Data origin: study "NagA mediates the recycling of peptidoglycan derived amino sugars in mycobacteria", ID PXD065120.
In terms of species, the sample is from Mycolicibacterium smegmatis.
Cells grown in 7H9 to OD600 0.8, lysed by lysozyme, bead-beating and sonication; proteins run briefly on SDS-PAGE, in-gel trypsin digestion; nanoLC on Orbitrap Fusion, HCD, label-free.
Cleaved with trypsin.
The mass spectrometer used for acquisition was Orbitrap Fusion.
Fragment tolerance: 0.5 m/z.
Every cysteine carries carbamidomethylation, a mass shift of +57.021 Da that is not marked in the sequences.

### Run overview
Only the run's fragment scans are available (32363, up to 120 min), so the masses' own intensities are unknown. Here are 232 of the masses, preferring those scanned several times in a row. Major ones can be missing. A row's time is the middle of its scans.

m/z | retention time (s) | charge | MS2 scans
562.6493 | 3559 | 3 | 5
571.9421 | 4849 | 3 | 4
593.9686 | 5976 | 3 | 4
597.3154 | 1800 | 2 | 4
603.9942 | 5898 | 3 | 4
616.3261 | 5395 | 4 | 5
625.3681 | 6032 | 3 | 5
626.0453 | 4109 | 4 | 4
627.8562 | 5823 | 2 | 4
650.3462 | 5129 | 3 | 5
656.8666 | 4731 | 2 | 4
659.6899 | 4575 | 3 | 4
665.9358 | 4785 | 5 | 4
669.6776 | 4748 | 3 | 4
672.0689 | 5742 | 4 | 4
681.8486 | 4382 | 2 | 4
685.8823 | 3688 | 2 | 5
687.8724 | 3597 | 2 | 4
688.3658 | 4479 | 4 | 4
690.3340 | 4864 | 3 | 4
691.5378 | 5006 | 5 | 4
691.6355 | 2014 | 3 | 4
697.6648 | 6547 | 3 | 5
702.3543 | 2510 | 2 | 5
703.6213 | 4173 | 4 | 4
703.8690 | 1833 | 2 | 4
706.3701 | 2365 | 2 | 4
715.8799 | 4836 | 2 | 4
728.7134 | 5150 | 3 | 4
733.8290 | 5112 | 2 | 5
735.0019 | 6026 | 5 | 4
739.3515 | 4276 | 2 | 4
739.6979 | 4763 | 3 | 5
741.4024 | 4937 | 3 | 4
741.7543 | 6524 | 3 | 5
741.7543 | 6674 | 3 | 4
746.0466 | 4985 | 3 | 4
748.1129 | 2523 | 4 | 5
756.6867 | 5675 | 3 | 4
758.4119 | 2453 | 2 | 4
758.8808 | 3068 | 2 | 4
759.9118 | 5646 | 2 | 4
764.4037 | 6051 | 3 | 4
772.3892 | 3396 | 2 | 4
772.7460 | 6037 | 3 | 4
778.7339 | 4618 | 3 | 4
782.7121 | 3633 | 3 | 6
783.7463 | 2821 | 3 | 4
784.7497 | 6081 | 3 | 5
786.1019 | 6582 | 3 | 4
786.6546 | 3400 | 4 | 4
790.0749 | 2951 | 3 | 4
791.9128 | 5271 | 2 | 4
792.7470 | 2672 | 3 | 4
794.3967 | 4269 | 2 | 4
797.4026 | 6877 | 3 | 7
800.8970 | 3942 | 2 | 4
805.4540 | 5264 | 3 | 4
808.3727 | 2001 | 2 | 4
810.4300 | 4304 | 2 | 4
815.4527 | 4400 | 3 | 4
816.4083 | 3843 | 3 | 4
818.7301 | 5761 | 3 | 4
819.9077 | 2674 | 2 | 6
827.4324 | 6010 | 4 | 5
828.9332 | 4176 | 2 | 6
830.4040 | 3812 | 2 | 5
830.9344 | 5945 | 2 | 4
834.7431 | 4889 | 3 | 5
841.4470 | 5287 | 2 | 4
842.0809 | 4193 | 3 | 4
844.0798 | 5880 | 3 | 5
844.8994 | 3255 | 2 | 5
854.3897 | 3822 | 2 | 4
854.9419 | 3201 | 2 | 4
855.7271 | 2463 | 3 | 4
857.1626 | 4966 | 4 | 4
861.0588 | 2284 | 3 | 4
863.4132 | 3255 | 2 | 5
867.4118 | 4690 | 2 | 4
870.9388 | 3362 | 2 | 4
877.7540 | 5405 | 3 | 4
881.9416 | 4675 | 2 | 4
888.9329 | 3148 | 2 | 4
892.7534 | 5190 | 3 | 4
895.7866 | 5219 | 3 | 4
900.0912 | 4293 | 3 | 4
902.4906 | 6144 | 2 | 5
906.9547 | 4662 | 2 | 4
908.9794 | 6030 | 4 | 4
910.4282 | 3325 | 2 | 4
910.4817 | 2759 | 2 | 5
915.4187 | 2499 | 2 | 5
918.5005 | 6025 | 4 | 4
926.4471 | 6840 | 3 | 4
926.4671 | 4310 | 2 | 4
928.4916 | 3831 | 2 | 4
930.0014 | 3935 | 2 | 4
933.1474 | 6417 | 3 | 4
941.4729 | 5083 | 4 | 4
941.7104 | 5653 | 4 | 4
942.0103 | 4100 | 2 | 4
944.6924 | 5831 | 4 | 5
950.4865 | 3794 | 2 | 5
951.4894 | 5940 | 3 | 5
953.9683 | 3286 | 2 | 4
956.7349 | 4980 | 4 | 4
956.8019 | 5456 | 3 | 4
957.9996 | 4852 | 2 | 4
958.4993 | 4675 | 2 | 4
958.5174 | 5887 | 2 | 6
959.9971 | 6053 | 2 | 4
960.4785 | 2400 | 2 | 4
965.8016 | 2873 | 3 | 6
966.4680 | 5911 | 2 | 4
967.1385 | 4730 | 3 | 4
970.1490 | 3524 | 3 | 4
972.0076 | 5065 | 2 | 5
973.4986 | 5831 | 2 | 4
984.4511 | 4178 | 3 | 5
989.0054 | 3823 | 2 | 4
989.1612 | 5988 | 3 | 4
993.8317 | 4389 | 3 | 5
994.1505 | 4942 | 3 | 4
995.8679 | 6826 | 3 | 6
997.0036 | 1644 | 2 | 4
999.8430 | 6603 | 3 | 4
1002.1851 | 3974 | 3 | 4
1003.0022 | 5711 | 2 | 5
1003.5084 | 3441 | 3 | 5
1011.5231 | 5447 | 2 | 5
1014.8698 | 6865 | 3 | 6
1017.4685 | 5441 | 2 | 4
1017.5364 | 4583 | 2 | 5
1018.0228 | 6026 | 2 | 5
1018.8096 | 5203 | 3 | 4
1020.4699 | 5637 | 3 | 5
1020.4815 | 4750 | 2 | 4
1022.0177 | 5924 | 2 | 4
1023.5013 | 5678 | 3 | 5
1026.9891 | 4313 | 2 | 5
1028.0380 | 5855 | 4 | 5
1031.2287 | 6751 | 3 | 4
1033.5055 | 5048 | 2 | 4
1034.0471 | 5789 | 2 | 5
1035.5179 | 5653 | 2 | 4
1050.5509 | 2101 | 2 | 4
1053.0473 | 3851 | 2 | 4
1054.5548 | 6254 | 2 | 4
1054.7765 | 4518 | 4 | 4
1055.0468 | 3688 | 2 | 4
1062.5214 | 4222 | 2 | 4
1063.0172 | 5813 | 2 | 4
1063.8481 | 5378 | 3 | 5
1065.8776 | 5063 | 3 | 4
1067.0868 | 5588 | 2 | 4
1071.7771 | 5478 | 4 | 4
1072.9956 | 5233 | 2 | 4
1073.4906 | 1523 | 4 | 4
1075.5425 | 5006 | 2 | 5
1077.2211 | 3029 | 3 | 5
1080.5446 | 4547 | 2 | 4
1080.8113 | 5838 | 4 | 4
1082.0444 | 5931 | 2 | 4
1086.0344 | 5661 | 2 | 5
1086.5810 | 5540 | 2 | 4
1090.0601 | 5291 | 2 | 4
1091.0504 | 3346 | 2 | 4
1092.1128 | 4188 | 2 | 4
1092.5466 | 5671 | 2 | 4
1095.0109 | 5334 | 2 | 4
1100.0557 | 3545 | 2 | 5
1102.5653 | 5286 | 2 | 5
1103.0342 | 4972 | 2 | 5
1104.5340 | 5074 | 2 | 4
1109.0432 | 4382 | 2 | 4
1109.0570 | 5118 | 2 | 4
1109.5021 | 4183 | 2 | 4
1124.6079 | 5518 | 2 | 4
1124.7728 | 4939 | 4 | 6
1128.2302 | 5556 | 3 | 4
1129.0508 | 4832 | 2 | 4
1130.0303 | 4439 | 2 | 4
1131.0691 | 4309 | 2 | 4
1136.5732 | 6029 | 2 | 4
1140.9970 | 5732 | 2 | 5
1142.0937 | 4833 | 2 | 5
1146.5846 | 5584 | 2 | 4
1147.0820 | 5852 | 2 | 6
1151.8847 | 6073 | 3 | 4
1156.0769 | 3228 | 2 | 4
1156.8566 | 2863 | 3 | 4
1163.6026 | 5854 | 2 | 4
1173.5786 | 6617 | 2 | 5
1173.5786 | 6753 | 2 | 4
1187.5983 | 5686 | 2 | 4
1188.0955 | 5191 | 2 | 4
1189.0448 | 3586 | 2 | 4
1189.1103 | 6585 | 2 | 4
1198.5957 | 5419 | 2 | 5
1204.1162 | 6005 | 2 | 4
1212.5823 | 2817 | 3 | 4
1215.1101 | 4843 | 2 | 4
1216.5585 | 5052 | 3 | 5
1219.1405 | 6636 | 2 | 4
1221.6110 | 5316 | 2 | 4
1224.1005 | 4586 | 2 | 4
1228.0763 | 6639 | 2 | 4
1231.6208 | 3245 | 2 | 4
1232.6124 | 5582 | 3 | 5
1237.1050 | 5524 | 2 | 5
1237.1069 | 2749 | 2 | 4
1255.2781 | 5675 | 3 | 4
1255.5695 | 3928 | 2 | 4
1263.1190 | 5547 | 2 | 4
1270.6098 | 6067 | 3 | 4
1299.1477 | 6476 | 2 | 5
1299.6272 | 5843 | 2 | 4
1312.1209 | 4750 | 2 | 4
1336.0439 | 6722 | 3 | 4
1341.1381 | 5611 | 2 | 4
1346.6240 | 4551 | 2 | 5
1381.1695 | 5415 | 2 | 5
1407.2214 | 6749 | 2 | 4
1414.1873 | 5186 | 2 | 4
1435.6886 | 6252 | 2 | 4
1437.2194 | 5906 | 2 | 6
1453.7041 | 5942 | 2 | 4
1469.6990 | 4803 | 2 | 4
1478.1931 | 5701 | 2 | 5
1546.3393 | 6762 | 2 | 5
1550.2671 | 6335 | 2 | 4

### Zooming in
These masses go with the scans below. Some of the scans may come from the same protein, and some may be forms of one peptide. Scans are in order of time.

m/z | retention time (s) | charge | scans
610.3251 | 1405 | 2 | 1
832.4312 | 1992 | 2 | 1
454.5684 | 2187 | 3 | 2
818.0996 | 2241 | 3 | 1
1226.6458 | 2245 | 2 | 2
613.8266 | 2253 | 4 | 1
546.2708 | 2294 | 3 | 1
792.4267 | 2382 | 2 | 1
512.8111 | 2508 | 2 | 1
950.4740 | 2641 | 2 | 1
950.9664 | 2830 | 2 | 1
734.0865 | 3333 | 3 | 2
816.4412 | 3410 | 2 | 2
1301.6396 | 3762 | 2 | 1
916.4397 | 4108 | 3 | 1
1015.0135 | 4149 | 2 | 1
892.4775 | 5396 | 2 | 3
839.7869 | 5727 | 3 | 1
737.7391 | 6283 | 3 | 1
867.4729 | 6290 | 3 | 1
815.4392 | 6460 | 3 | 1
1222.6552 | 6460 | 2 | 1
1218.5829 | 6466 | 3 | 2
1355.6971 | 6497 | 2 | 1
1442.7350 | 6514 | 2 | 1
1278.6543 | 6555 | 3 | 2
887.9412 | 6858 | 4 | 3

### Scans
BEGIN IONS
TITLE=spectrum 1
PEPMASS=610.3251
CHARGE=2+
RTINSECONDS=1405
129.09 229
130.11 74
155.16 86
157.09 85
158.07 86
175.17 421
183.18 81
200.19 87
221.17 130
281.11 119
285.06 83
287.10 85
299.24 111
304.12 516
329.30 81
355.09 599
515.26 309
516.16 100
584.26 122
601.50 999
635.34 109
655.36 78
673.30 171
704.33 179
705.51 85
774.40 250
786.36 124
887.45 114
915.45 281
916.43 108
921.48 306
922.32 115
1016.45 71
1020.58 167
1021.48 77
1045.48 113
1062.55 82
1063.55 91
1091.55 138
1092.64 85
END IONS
Peak annotations:
175.17	y1 +R
329.30	y3 +PG
673.30	y7
774.40	y8 +T
921.48	y9 +F
1020.58	y10 +V
1091.55	y11 +A
200.19	b2 +KA
299.24	b3 +V
1045.48	b11
157.09	y1-H2O
158.07	y1-NH3
655.36	y7-H2O
183.18	b2-NH3
601.50	precursor-H2O++
922.32	y9 isotope
1021.48	y10 isotope
1092.64	y11 isotope
Best match: KAVFTGGTEPGR (98%)
Protein: Aldehyde Dehydrogenase (MSMEI_6692, I7FVX0)

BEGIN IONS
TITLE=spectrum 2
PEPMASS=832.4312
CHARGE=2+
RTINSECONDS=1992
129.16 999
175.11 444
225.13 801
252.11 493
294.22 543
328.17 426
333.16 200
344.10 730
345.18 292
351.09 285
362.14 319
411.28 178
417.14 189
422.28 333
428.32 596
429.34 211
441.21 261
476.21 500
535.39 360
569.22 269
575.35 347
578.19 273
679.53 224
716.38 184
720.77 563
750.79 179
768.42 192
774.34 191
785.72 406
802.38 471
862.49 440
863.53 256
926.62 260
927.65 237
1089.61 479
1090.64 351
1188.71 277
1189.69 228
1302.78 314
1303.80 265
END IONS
Peak annotations:
294.22	y2 +FK
422.28	y3 +K
535.39	y4 +L
862.49	y7 +PDD
1089.61	y10 +GGL
1188.71	y11 +V
1302.78	y12 +N
720.77	y13++ +H
225.13	b2 +SH
362.14	b3 +H
476.21	b4 +N
575.35	b5 +V
802.38	b8 +GGL
129.16	y1-H2O
344.10	b3-H2O
774.34	a8
863.53	y7 isotope
1090.64	y10 isotope
1189.69	y11 isotope
1303.80	y12 isotope
Best match: SHHNVGGLPDDLKFK (99%)
Protein: GMP synthase [glutamine-hydrolyzing] (guaA, A0QSV0)

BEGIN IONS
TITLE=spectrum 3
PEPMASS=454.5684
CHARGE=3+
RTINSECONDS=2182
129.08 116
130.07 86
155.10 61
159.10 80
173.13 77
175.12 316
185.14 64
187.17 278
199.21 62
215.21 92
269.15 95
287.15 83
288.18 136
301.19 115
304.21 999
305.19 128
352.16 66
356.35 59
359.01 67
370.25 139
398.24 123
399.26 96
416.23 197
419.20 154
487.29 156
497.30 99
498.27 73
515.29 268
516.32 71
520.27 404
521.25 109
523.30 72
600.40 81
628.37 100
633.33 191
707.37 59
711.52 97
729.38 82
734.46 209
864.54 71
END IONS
Peak annotations:
175.12	y1 +R
304.21	y2 +E
419.20	y3 +D
520.27	y4 +T
633.33	y5 +I
734.46	y6 +T
301.19	b3 +KGD
416.23	b4 +D
515.29	b5 +V
628.37	b6 +L
729.38	b7 +T
287.15	y2-NH3
398.24	b4-H2O
497.30	b5-H2O
356.35	b7-H2O++
487.29	a5
516.32	b5 isotope
521.25	y4 isotope
Best match: KGDDVLTITDER (99%)
Protein: DNA topoisomerase 1 (topA, A0R5D9)

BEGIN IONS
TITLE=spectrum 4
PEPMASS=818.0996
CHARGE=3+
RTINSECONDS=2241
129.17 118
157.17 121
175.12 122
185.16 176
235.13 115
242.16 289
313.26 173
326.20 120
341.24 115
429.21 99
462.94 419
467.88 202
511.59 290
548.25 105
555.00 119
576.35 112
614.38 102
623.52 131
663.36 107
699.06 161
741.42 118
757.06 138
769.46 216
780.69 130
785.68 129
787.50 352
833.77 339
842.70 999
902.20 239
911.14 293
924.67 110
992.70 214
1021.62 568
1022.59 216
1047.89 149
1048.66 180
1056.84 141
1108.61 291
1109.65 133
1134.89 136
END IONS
Peak annotations:
175.12	y1 +R
787.50	y7
924.67	y8 +H
462.94	y8++
1021.62	y9 +P
511.59	y9++
1108.61	y10 +S
555.00	y10++
623.52	y11++ +H
842.70	y15++
911.14	y16++ +H
992.70	y17++ +Y
1056.84	y18++ +Q
1134.89	y20++ +GV
780.69	y21+++ +A
185.16	b2 +LA
242.16	b3 +G
341.24	b4 +V
769.46	b7 +QYH
833.77	b15++
902.20	y16-H2O++
313.26	a4
741.42	a7
157.17	a2 or y1-H2O
614.38	b6-H2O or y11-H2O++
1022.59	y9 isotope
1109.65	y10 isotope
Best match: LAGVQYHPEVLHSPHGQQVLSR (99%)
Protein: GMP synthase [glutamine-hydrolyzing] (guaA, A0QSV0)

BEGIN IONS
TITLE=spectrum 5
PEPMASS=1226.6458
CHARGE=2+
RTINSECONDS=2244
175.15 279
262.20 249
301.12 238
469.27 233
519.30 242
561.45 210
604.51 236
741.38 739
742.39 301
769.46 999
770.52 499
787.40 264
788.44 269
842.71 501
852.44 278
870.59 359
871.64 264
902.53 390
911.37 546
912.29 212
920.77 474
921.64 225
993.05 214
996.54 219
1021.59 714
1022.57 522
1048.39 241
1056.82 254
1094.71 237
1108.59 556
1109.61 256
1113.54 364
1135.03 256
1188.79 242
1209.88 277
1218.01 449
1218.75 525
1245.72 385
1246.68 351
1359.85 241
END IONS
The same neutral mass as scan 4, in a different charge state and at about the same time. The peaks in common include scan 4's y1, y7, y9, y10, y15++, y16++, y18++ and y20++.
Peak annotations:
175.15	y1 +R
262.20	y2 +S
787.40	y7
1021.59	y9 +PH
1108.59	y10 +S
1245.72	y11 +H
842.71	y15++
911.37	y16++ +H
1056.82	y18++ +QY
1135.03	y20++ +GV
469.27	b5
769.46	b7 +YH
1094.71	b10 +PEV
604.51	b11++ or a6
1218.01	precursor-H2O++
770.52	b7 isotope
1022.57	y9 isotope
1109.61	y10 isotope
1246.68	y11 isotope
Best match: LAGVQYHPEVLHSPHGQQVLSR (99%)
Protein: GMP synthase [glutamine-hydrolyzing] (guaA, A0QSV0)

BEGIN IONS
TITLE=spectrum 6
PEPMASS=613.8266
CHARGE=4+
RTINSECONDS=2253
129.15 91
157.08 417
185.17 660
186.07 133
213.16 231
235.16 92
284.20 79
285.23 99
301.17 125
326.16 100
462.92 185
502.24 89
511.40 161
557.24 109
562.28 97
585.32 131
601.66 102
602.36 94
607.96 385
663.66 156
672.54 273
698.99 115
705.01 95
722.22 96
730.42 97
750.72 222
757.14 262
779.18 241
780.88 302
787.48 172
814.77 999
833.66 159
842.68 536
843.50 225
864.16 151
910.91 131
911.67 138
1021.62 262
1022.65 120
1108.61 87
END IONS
The same neutral mass as scan 5, in a different charge state and at about the same time. The peaks in common include scan 5's y7, y9, y10, y15++ and y16++.
Peak annotations:
602.36	y5
730.42	y6 +Q
787.48	y7 +G
462.92	y8++ +H
1021.62	y9 +P
511.40	y9++
1108.61	y10 +S
842.68	y15++
562.28	y15+++
910.91	y16++ +H
607.96	y16+++
705.01	y18+++ +QY
780.88	y21+++ +AGV
185.17	b2 +LA
585.32	y5-NH3
157.08	a2 or y1-H2O
833.66	b15++ or y15-H2O++
1022.65	y9 isotope
Best match: LAGVQYHPEVLHSPHGQQVLSR (99%)
Protein: GMP synthase [glutamine-hydrolyzing] (guaA, A0QSV0)

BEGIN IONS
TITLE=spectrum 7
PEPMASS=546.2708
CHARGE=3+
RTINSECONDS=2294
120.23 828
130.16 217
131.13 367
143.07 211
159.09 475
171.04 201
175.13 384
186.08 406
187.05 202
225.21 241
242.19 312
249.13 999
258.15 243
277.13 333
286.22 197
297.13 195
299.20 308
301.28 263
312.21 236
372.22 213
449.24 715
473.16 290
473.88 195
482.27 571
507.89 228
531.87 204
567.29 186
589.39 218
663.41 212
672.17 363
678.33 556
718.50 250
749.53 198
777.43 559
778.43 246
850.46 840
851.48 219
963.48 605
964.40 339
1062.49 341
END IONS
Peak annotations:
175.13	y1 +R
312.21	y2 +H
449.24	y3 +H
225.21	y3++
678.33	y5 +ND
777.43	y6 +V
963.48	y7 +W
482.27	y7++
1062.49	y8 +V
531.87	y8++
277.13	b2 +FE
663.41	b11++
249.13	a2
120.23	Imm-F
159.09	Imm-W
778.43	y6 isotope
964.40	y7 isotope
Best match: FEQGIVWVNDHHR (99%)
Protein: Aldehyde Dehydrogenase (MSMEI_6692, I7FVX0)

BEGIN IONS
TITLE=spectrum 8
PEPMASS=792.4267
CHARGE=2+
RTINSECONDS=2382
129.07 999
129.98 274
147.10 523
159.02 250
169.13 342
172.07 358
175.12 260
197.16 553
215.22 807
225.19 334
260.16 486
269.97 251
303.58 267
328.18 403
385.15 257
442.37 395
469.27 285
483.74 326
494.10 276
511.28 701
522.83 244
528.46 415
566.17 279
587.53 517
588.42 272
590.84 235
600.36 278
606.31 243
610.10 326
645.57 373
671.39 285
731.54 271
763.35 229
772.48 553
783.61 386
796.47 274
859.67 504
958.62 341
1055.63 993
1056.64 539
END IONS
Peak annotations:
147.10	y1 +K
260.16	y2 +I
587.53	y5 +PMV
772.48	y7 +GK
859.67	y8 +S
958.62	y9 +V
1055.63	y10 +P
528.46	y10++
671.39	y13++ +GND
129.07	y1-H2O
225.19	b2-H2O
511.28	b5-H2O
215.22	a2
783.61	precursor-H2O++
1056.64	y10 isotope
Best match: ELGNDPVSGKPMVIK (99%)
Protein: DNA topoisomerase 1 (topA, A0R5D9)

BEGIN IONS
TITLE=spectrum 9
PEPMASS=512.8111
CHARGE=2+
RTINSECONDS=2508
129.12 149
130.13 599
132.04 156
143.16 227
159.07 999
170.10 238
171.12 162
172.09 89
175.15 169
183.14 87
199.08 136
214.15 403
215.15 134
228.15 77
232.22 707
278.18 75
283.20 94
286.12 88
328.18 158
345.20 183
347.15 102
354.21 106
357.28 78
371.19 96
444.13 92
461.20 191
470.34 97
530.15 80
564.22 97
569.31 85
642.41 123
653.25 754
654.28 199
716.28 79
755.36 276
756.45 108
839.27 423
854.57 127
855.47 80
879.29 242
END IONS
Peak annotations:
175.15	y1 +R
371.19	y3 +PV
470.34	y4 +V
569.31	y5 +V
755.36	y7 +GE
854.57	y8 +V
354.21	y3-NH3
143.16	a2
756.45	y7 isotope
855.47	y8 isotope
Best match: AVVGEVVPVR (90%)
Protein: Alpha-1,4-glucan:maltose-1-phosphate maltosyltransferase (glgE, Q9RP48)

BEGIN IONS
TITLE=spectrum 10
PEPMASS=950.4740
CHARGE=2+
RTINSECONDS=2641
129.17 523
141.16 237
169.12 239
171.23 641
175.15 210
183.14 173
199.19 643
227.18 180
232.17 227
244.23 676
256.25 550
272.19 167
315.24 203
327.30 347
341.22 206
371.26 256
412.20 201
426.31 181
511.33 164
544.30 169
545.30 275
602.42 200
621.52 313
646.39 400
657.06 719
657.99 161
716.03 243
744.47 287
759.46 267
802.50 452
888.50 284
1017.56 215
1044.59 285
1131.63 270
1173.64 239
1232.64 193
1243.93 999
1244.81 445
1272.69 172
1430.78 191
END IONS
Peak annotations:
175.15	y1 +R
232.17	y2 +G
545.30	y5 +AQN
646.39	y6 +T
759.46	y7 +I
888.50	y8 +E
1017.56	y9 +E
1131.63	y10 +N
1232.64	y11 +T
1430.78	y13 +PT
716.03	y13++
199.19	b2 +VV
256.25	b3 +G
171.23	a2
327.30	a4
Best match: VVGVDPTTNEEITAQNGR (99%)
Protein: DNA topoisomerase 1 (topA, A0R5D9)

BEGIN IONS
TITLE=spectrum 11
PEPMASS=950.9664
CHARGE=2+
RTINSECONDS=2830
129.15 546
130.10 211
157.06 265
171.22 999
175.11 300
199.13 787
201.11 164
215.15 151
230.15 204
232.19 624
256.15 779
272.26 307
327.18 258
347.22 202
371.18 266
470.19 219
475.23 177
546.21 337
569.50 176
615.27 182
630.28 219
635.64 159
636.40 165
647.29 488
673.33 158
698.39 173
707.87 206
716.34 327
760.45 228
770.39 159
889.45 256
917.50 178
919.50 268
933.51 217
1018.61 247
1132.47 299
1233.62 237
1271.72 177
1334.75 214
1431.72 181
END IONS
Against scan 10, the neutral mass is about 0.98 Da heavier. Recurring here: scan 10's b2, b3, y1, y2 and y13++.
Peak annotations:
175.11	y1 +R
232.19	y2 +G
347.22	y3 +N(deam)
475.23	y4 +Q
546.21	y5 +A
647.29	y6 +T
760.45	y7 +I
889.45	y8 +E
1018.61	y9 +E
1132.47	y10 +N
1233.62	y11 +T
1334.75	y12 +T
1431.72	y13 +P
716.34	y13++
199.13	b2 +VV
256.15	b3 +G
470.19	b5 +VD
157.06	y1-H2O
215.15	y2-NH3
630.28	y6-NH3
171.22	a2
327.18	a4
Best match: VVGVDPTTNEEITAQN(deam)GR (99%)
Protein: DNA topoisomerase 1 (topA, A0R5D9)

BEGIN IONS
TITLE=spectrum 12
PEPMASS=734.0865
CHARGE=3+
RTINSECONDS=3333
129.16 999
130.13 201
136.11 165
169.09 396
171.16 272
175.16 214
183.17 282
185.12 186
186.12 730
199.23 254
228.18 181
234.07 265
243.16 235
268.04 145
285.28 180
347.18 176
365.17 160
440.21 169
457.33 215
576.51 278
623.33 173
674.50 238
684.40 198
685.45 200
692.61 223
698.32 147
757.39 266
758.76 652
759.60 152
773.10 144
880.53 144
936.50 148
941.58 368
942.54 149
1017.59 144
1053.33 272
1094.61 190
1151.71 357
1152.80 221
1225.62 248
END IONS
Peak annotations:
175.16	y1 +R
457.33	y4 +PGK
684.40	y6 +VQ
941.58	y9 +GTV
1151.71	y11 +PL
576.51	y11++
936.50	y19++
185.12	b2 +LA
685.45	b8
285.28	y2-H2O
440.21	y4-NH3 or b10++
758.76	y15++ or b17++
942.54	y9 isotope
1152.80	y11 isotope
Best match: LASGPGTTPPAVPLGTVVQPGKR (90%)
Protein: Alpha-1,4-glucan:maltose-1-phosphate maltosyltransferase (glgE, Q9RP48)

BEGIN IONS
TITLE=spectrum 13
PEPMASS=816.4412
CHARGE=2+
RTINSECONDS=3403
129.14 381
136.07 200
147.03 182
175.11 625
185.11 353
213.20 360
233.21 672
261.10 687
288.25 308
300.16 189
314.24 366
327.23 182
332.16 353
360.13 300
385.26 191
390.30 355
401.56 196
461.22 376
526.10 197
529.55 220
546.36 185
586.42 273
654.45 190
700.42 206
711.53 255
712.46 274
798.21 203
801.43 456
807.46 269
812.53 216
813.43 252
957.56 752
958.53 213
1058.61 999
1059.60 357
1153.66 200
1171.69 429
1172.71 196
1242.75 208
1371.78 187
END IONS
Peak annotations:
175.11	y1 +R
360.13	y3 +GK
586.42	y5 +PE
700.42	y6 +N
801.43	y7 +T
401.56	y7++
957.56	y9 +GV
1058.61	y10 +T
1171.69	y11 +L
1242.75	y12 +A
1371.78	y13 +E
261.10	b2 +FL
390.30	b3 +E
461.22	b4 +A
1153.66	y11-H2O
813.43	b8-H2O
233.21	a2
546.36	a5
807.46	precursor-H2O++
958.53	y9 isotope
1059.60	y10 isotope
1172.71	y11 isotope
Best match: FLEALTGVTNPEGKR (99%)
Protein: GMP synthase [glutamine-hydrolyzing] (guaA, A0QSV0)

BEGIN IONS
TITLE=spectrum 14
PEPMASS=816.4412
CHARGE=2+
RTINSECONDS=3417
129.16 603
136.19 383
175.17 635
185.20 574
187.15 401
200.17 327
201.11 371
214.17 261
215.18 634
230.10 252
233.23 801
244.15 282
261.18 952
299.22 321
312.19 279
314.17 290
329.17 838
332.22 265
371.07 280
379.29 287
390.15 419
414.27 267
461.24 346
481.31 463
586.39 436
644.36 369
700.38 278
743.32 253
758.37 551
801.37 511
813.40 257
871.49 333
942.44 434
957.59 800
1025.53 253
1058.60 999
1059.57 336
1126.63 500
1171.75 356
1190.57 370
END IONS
The same precursor as scan 13 and at about the same time. The peaks in common include scan 13's b4, y1, y5, y6, y7, y9, y10 and y11.
Peak annotations:
175.17	y1 +R
586.39	y5
700.38	y6 +N
801.37	y7 +T
957.59	y9 +GV
1058.60	y10 +T
1171.75	y11 +L
743.32	y14++ +LEA
261.18	b2 +FL
390.15	b3 +E
461.24	b4 +A
244.15	b2-NH3
813.40	b8-H2O
1126.63	b11-NH3
233.23	a2
1059.57	y10 isotope
Best match: FLEALTGVTNPEGKR (99%)
Protein: GMP synthase [glutamine-hydrolyzing] (guaA, A0QSV0)

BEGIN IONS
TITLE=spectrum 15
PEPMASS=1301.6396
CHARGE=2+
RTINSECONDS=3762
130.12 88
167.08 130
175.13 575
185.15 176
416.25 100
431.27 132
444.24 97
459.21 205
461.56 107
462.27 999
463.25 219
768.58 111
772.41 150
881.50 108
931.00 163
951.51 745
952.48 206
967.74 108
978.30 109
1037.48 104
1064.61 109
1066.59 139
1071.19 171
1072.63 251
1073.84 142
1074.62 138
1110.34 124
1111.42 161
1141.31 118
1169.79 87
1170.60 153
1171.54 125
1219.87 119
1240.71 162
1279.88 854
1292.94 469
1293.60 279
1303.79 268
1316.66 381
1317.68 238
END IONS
Peak annotations:
175.13	y1 +R
462.27	y3 +WT
951.51	y8
1066.59	y9 +D
967.74	y17++
1072.63	y19++ +PI
1141.31	y20++ +H
1169.79	y21++ +G
459.21	b4
881.50	b8
1037.48	b9 +R
1071.19	b20++
444.24	y3-H2O
1303.79	b12-NH3
431.27	a4
1292.94	precursor-H2O++
1293.60	precursor-NH3++
463.25	y3 isotope
952.48	y8 isotope
Best match: TYGHPIVLRPVSSEDAMTADWTR (99%)
Protein: GMP synthase [glutamine-hydrolyzing] (guaA, A0QSV0)

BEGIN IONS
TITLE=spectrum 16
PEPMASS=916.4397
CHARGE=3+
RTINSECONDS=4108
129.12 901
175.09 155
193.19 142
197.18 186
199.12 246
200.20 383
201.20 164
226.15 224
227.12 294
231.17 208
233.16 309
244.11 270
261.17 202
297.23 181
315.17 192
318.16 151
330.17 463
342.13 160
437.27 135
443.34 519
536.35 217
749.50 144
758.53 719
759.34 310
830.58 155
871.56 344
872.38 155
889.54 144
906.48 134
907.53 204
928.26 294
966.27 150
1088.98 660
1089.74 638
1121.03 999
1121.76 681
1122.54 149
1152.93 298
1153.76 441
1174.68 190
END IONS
Peak annotations:
443.34	y4
830.58	y9
1174.68	y13
758.53	y16++ +PED
871.56	y18++ +PE
928.26	y19++ +L
233.16	b4++
1152.93	b23++
129.12	y1-H2O
749.50	y16-H2O++
437.27	a4
536.35	a5
Best match: FGPYVTEVLPEPEDGGDDGTAGTPAKK (60%)
Protein: DNA topoisomerase 1 (topA, A0R5D9), if the peptide is right

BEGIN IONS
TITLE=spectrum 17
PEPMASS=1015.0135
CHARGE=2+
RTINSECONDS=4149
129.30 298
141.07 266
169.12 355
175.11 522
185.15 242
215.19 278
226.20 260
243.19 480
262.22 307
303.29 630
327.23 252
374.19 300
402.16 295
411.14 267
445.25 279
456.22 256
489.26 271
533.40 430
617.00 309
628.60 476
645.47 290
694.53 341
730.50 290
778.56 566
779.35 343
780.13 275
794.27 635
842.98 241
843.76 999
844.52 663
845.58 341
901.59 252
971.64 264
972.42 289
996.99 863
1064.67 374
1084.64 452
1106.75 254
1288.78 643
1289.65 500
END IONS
Peak annotations:
175.11	y1 +R
303.29	y3 +GA
402.16	y4 +V
628.60	y6 +LL
971.64	y9 +NND
1084.64	y10 +L
243.19	b2 +LE
215.19	a2
Best match: LEAGQSETELNNDLLVGAR (90%)
Protein: Alpha-1,4-glucan:maltose-1-phosphate maltosyltransferase (glgE, Q9RP48)

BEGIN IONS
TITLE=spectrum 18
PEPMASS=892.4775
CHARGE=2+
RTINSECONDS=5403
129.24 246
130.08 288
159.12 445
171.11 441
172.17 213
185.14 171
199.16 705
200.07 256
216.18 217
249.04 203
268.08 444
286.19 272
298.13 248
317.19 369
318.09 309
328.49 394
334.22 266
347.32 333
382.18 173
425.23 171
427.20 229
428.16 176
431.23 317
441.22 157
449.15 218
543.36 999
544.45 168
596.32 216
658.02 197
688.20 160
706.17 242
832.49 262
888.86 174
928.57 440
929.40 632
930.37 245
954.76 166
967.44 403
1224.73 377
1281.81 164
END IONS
Peak annotations:
334.22	y2 +WE
928.57	y8
199.16	b2 +VV
427.20	b4 +LD
130.08	y1-H2O
171.11	a2
159.12	Imm-W
Best match: VVLDITSKPPGTIEWE (90%)
Protein: GMP synthase [glutamine-hydrolyzing] (guaA, A0QSV0)

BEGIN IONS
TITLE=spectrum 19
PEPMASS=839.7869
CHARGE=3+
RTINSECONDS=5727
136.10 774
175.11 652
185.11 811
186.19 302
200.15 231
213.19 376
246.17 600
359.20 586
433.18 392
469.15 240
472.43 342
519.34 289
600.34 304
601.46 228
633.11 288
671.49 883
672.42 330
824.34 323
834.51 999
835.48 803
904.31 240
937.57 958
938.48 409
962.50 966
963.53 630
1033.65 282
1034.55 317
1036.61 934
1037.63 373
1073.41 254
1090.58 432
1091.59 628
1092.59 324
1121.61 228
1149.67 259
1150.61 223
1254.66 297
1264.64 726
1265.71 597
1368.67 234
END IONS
Peak annotations:
175.11	y1 +R
246.17	y2 +A
359.20	y3 +I
472.43	y4 +L
600.34	y5 +Q
671.49	y6 +A
834.51	y7 +Y
962.50	y8 +Q
1033.65	y9 +A
1090.58	y10 +G
1368.67	y12 +DY
824.34	b8
937.57	b9 +L
469.15	b9++
1036.61	b10 +V
1149.67	b11 +I
1264.64	b12 +D
633.11	b12++
136.10	Imm-Y
672.42	y6 isotope
938.48	b9 isotope
963.53	y8 isotope
1037.63	b10 isotope
1150.61	b11 isotope
1265.71	b12 isotope
Best match: ASESPRPVLVIDYGAQYAQLIAR (99%)
Protein: GMP synthase [glutamine-hydrolyzing] (guaA, A0QSV0)

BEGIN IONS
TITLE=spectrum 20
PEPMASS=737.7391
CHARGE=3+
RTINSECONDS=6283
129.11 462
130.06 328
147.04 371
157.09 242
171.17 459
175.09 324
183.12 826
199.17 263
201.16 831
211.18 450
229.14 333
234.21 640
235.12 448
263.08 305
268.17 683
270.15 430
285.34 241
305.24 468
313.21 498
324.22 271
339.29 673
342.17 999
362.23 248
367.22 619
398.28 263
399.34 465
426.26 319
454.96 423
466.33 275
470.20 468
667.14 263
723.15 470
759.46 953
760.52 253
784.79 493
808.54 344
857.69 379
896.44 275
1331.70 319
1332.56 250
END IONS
Peak annotations:
147.04	y1 +K
234.21	y2 +S
305.24	y3 +A
759.46	y7
896.44	y8 +H
1331.70	y12
723.15	y13++ +L
857.69	y16++ +VGI
229.14	b2 +MP
342.17	b3 +L
399.34	b4 +G
129.11	y1-H2O
324.22	b3-H2O
201.16	a2
760.52	y7 isotope
1332.56	y12 isotope
Best match: MPLGVVGILSSFNHPLMIASK (99%)
Protein: Aldehyde Dehydrogenase (MSMEI_6692, I7FVX0)

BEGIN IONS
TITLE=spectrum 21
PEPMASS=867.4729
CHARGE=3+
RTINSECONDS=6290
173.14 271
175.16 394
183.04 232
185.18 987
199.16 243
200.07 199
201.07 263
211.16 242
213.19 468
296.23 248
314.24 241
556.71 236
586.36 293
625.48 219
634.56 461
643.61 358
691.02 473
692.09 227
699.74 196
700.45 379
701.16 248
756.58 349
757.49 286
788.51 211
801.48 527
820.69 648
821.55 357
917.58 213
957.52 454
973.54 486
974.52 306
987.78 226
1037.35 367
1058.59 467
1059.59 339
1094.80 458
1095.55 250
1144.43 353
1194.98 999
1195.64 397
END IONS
Compared with scan 13, the neutral mass is about 968.53 Da heavier. The peaks in common include that scan's y1, y5, y6, y7, y9 and y10.
Peak annotations:
175.16	y1 +R
586.36	y5
700.45	y6 +N
801.48	y7 +T
957.52	y9 +GV
1058.59	y10 +T
987.78	y18++
1037.35	y19++ +V
1094.80	y20++ +D
1144.43	y21++ +V
1194.98	y22++ +T
213.19	b2 +LV
314.24	b3 +T
296.23	b3-H2O
185.18	a2
1059.59	y10 isotope
Best match: LVTVDVADRFLEALTGVTNPEGKR (90%)
Protein: GMP synthase [glutamine-hydrolyzing] (guaA, A0QSV0)

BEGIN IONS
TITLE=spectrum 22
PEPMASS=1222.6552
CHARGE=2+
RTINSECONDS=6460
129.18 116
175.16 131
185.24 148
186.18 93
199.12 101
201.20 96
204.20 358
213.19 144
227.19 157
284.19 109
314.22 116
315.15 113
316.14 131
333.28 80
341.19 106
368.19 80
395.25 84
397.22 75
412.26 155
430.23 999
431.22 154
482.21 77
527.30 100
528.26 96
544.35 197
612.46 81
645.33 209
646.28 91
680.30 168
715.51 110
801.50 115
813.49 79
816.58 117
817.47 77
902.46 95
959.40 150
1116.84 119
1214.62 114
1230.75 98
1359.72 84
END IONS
Relative to scan 21, the neutral mass is about 156.10 Da lighter. The peaks in common include that scan's b2 and b3. Shifted by that mass: that scan's y5 to 430.23 (y4 here), y6 to 544.35 (y5 here), y7 to 645.33 (y6 here), y9 to 801.50 (y8 here), y10 to 902.46 (y9 here).
Peak annotations:
204.20	y2 +GK
333.28	y3 +E
430.23	y4 +P
544.35	y5 +N
645.33	y6 +T
801.50	y8 +GV
902.46	y9 +T
816.58	y15++
959.40	y18++ +VAD
213.19	b2 +LV
314.22	b3 +T
813.49	b8
715.51	b13++
129.18	y1-H2O
316.14	y3-NH3
412.26	y4-H2O
527.30	y5-NH3
395.25	b4-H2O
185.24	a2
680.30	b7-H2O or b12++
1116.84	y21++ or b10
431.22	y4 isotope
646.28	y6 isotope
Best match: LVTVDVADRFLEALTGVTNPEGK (99%)
Protein: GMP synthase [glutamine-hydrolyzing] (guaA, A0QSV0)

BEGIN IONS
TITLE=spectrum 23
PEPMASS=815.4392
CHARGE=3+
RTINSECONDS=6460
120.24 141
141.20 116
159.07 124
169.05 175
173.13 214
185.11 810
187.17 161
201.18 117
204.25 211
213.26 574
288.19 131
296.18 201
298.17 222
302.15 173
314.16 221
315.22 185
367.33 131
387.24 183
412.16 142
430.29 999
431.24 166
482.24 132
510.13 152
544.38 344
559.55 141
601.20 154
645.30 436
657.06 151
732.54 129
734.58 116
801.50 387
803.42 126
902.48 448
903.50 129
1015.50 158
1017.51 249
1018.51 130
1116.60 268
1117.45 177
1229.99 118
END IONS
Same neutral mass as scan 22, at another charge and at about the same time. Shared peaks include that scan's b2, b3, y2, y4, y5, y6, y8 and y9.
Peak annotations:
204.25	y2 +GK
430.29	y4 +PE
544.38	y5 +N
645.30	y6 +T
801.50	y8 +GV
902.48	y9 +T
1015.50	y10 +L
213.26	b2 +LV
314.16	b3 +T
187.17	y2-NH3
412.16	y4-H2O
296.18	b3-H2O
185.11	a2
1116.60	b10 or y21++
120.24	Imm-F
431.24	y4 isotope
903.50	y9 isotope
Best match: LVTVDVADRFLEALTGVTNPEGK (99%)
Protein: GMP synthase [glutamine-hydrolyzing] (guaA, A0QSV0)

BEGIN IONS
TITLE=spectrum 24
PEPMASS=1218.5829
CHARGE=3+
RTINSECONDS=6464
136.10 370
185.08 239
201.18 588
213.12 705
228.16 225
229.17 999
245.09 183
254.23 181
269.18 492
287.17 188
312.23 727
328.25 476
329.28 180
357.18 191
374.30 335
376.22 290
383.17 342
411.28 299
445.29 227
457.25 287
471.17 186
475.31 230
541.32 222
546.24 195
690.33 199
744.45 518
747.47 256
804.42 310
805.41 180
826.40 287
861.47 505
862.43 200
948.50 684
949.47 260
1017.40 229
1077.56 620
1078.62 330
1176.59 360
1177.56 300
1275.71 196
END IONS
Peak annotations:
374.30	y3 +NIK
445.29	y4 +A
546.24	y5 +T
690.33	y7 +SG
747.47	y8 +G
804.42	y9 +G
861.47	y10 +G
948.50	y11 +S
1077.56	y12 +E
1176.59	y13 +V
1275.71	y14 +V
744.45	y16++ +PD
826.40	y17++ +Y
229.17	b2 +DL
328.25	b3 +V
457.25	b4 +E
1017.40	b10
357.18	y3-NH3
201.18	a2
136.10	Imm-Y
805.41	y9 isotope
862.43	y10 isotope
949.47	y11 isotope
1078.62	y12 isotope
1177.56	y13 isotope
Best match: DLVEDEGSGDIDFLVQGTLYPDVVESGGGSGTANIK (90%)
Protein: GMP synthase [glutamine-hydrolyzing] (guaA, A0QSV0)

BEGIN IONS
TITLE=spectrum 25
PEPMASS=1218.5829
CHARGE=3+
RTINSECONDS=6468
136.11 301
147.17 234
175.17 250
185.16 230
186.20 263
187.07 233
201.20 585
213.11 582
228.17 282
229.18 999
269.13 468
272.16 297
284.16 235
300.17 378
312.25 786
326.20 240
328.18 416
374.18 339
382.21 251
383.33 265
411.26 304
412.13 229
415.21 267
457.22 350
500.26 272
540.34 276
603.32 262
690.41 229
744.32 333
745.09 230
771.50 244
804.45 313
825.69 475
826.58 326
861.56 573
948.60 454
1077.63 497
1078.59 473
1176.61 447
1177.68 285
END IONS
The same precursor as scan 24 and at about the same time. The peaks in common include that scan's b4, y3, y7, y9, y10, y11, y12 and y13.
Peak annotations:
147.17	y1 +K
374.18	y3 +NI
603.32	y6 +GTA
690.41	y7 +S
804.45	y9 +GG
861.56	y10 +G
948.60	y11 +S
1077.63	y12 +E
1176.61	y13 +V
229.18	b2 +DL
328.18	b3 +V
457.22	b4 +E
201.20	a2
300.17	a3
136.11	Imm-Y
1177.68	y13 isotope
Best match: DLVEDEGSGDIDFLVQGTLYPDVVESGGGSGTANIK (90%)
Protein: GMP synthase [glutamine-hydrolyzing] (guaA, A0QSV0)

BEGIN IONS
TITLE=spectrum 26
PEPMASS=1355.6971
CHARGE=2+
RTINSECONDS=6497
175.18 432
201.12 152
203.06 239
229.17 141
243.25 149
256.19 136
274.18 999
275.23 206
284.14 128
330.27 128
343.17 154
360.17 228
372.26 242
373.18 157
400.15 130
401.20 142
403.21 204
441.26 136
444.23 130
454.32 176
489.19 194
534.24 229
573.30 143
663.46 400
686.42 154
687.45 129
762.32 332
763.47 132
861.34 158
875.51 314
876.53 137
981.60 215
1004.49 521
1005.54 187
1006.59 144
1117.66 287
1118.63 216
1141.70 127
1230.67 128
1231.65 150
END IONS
Peak annotations:
175.18	y1 +R
274.18	y2 +V
573.30	y5 +LAD
686.42	y6 +L
981.60	y9 +PVV
1141.70	y10 +C
372.26	b3 +EEL
256.19	y2-H2O
Best match: EELTAAGLDNQIWQCPVVLLADVR (90%)
Protein: GMP synthase [glutamine-hydrolyzing] (guaA, A0QSV0)

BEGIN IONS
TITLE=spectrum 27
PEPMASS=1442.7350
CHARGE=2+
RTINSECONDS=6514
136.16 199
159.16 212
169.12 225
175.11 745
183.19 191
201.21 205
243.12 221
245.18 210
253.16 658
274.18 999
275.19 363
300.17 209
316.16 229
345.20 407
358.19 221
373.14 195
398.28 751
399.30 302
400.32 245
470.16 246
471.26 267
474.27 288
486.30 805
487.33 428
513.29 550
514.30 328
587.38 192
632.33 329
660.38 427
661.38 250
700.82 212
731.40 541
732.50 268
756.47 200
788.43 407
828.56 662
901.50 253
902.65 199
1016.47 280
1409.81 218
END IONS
Peak annotations:
175.11	y1 +R
274.18	y2 +V
345.20	y3 +A
474.27	y4 +E
587.38	y5 +I
828.56	y7 +QL
1409.81	y13
398.28	b3 +FLH
513.29	b4 +D
660.38	b5 +F
731.40	b6 +A
788.43	b7 +G
901.50	b8 +I
1016.47	b9 +D
243.12	b2-H2O
632.33	a5
159.16	Imm-W
732.50	b6 isotope
Best match: FLHDFAGIDATWTPANIADQLIEAVR (99%)
Protein: GMP synthase [glutamine-hydrolyzing] (guaA, A0QSV0)

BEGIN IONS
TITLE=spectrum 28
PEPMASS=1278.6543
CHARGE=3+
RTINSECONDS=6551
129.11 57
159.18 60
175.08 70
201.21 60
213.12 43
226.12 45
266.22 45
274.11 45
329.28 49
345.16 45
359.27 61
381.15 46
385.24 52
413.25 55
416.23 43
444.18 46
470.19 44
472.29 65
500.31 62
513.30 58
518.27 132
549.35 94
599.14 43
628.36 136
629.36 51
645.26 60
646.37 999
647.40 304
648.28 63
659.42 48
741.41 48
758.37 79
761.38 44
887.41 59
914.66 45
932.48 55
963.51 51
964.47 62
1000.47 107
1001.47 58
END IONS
Peak annotations:
381.15	y3 +FSK
549.35	y5 +PA
646.37	y6 +P
963.51	y9 +AFV
932.48	y18++
359.27	b3 +DKD
416.23	b4 +G
645.26	b6 +ND
758.37	b7 +I
887.41	b8 +E
444.18	b8++
1000.47	b9 +L
129.11	y1-H2O
628.36	y6-H2O
226.12	b2-H2O
513.30	b5-NH3
741.41	b7-NH3
647.40	y6 isotope
1001.47	b9 isotope
Best match: DKDGNDIELPVFGSVAEAIKETGADVSIAFVPPAFSK (90%)
Protein: Succinate--CoA ligase [ADP-forming] subunit alpha (sucD, A0R3M3)

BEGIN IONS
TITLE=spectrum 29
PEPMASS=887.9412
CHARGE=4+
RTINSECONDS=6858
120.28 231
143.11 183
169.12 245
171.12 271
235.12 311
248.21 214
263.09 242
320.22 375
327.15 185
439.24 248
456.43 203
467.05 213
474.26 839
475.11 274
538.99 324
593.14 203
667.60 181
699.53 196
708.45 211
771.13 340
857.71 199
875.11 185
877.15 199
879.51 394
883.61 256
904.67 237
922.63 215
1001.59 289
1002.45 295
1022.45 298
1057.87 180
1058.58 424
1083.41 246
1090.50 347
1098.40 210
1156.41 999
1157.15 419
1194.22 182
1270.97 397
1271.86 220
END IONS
Peak annotations:
248.21	y2 +TK
474.26	y4 +PE
922.63	y16++
1001.59	y18++ +GT
1057.87	y19++ +I
1156.41	y21++ +PV
771.13	y21+++
1270.97	y24++ +GGD
263.09	b2 +DF
320.22	b3 +G
467.05	b4 +F
235.12	a2
439.24	a4
883.61	precursor-H2O++++
120.28	Imm-F
475.11	y4 isotope
Best match: DFGFSTAIGIGGDPVIGTTHIDAIEAFEKDPETK (90%)
Protein: Succinate--CoA ligase [ADP-forming] subunit alpha (sucD, A0R3M3)

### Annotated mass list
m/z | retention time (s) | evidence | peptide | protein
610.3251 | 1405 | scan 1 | KAVFTGGTEPGR | Aldehyde Dehydrogenase (I7FVX0)
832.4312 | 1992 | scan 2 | SHHNVGGLPDDLKFK | guaA
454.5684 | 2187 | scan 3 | KGDDVLTITDER | topA
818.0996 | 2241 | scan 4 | LAGVQYHPEVLHSPHGQQVLSR | guaA
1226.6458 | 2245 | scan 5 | LAGVQYHPEVLHSPHGQQVLSR | guaA
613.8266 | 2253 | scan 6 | LAGVQYHPEVLHSPHGQQVLSR | guaA
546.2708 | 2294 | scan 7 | FEQGIVWVNDHHR | Aldehyde Dehydrogenase (I7FVX0)
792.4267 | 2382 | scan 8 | ELGNDPVSGKPMVIK | topA
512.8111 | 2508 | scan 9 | AVVGEVVPVR | glgE
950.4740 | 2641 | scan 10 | VVGVDPTTNEEITAQNGR | topA
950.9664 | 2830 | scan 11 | VVGVDPTTNEEITAQN(deam)GR | topA
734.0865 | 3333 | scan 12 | LASGPGTTPPAVPLGTVVQPGKR | glgE
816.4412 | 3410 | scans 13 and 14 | FLEALTGVTNPEGKR | guaA
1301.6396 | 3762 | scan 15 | TYGHPIVLRPVSSEDAMTADWTR | guaA
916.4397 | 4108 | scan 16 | FGPYVTEVLPEPEDGGDDGTAGTPAKK (uncertain) | topA, if the peptide is right
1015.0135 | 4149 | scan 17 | LEAGQSETELNNDLLVGAR | glgE
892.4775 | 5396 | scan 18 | VVLDITSKPPGTIEWE | guaA
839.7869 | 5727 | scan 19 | ASESPRPVLVIDYGAQYAQLIAR | guaA
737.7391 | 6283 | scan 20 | MPLGVVGILSSFNHPLMIASK | Aldehyde Dehydrogenase (I7FVX0)
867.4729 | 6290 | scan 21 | LVTVDVADRFLEALTGVTNPEGKR | guaA
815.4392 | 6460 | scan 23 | LVTVDVADRFLEALTGVTNPEGK | guaA
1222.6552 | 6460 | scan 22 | LVTVDVADRFLEALTGVTNPEGK | guaA
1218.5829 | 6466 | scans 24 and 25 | DLVEDEGSGDIDFLVQGTLYPDVVESGGGSGTANIK | guaA
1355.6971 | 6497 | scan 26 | EELTAAGLDNQIWQCPVVLLADVR | guaA
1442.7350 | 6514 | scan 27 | FLHDFAGIDATWTPANIADQLIEAVR | guaA
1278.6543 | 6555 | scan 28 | DKDGNDIELPVFGSVAEAIKETGADVSIAFVPPAFSK | sucD
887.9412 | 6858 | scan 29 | DFGFSTAIGIGGDPVIGTTHIDAIEAFEKDPETK | sucD

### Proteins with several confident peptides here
- Scans 1, 7 and 20: 3 peptides of Aldehyde Dehydrogenase (MSMEI_6692, I7FVX0). These scans cover residues 143-163, 226-237 and 434-446 of its 500 residues.
- Scans 2, 4, 5, 6, 13, 14, 15, 18, 19, 21, 22, 23, 24, 25, 26 and 27: 11 peptides of GMP synthase [glutamine-hydrolyzing] (guaA, A0QSV0). These scans cover residues 2-24, 165-212, 275-298, 315-365, 427-450, 460-482 and 505-520 of its 520 residues.
- Scans 3, 8, 10 and 11: 3 peptides of DNA topoisomerase 1 (topA, A0R5D9). These scans cover residues 788-805, 855-869 and 888-899 of its 936 residues. Scan 16 may belong here too.
- Scans 9, 12 and 17: 3 peptides of Alpha-1,4-glucan:maltose-1-phosphate maltosyltransferase (glgE, Q9RP48). These scans cover residues 28-37, 64-86 and 137-155 of its 697 residues.
- Scans 28 and 29: 2 peptides of Succinate--CoA ligase [ADP-forming] subunit alpha (sucD, A0R3M3). These scans cover residues 52-88 and 178-211 of its 300 residues.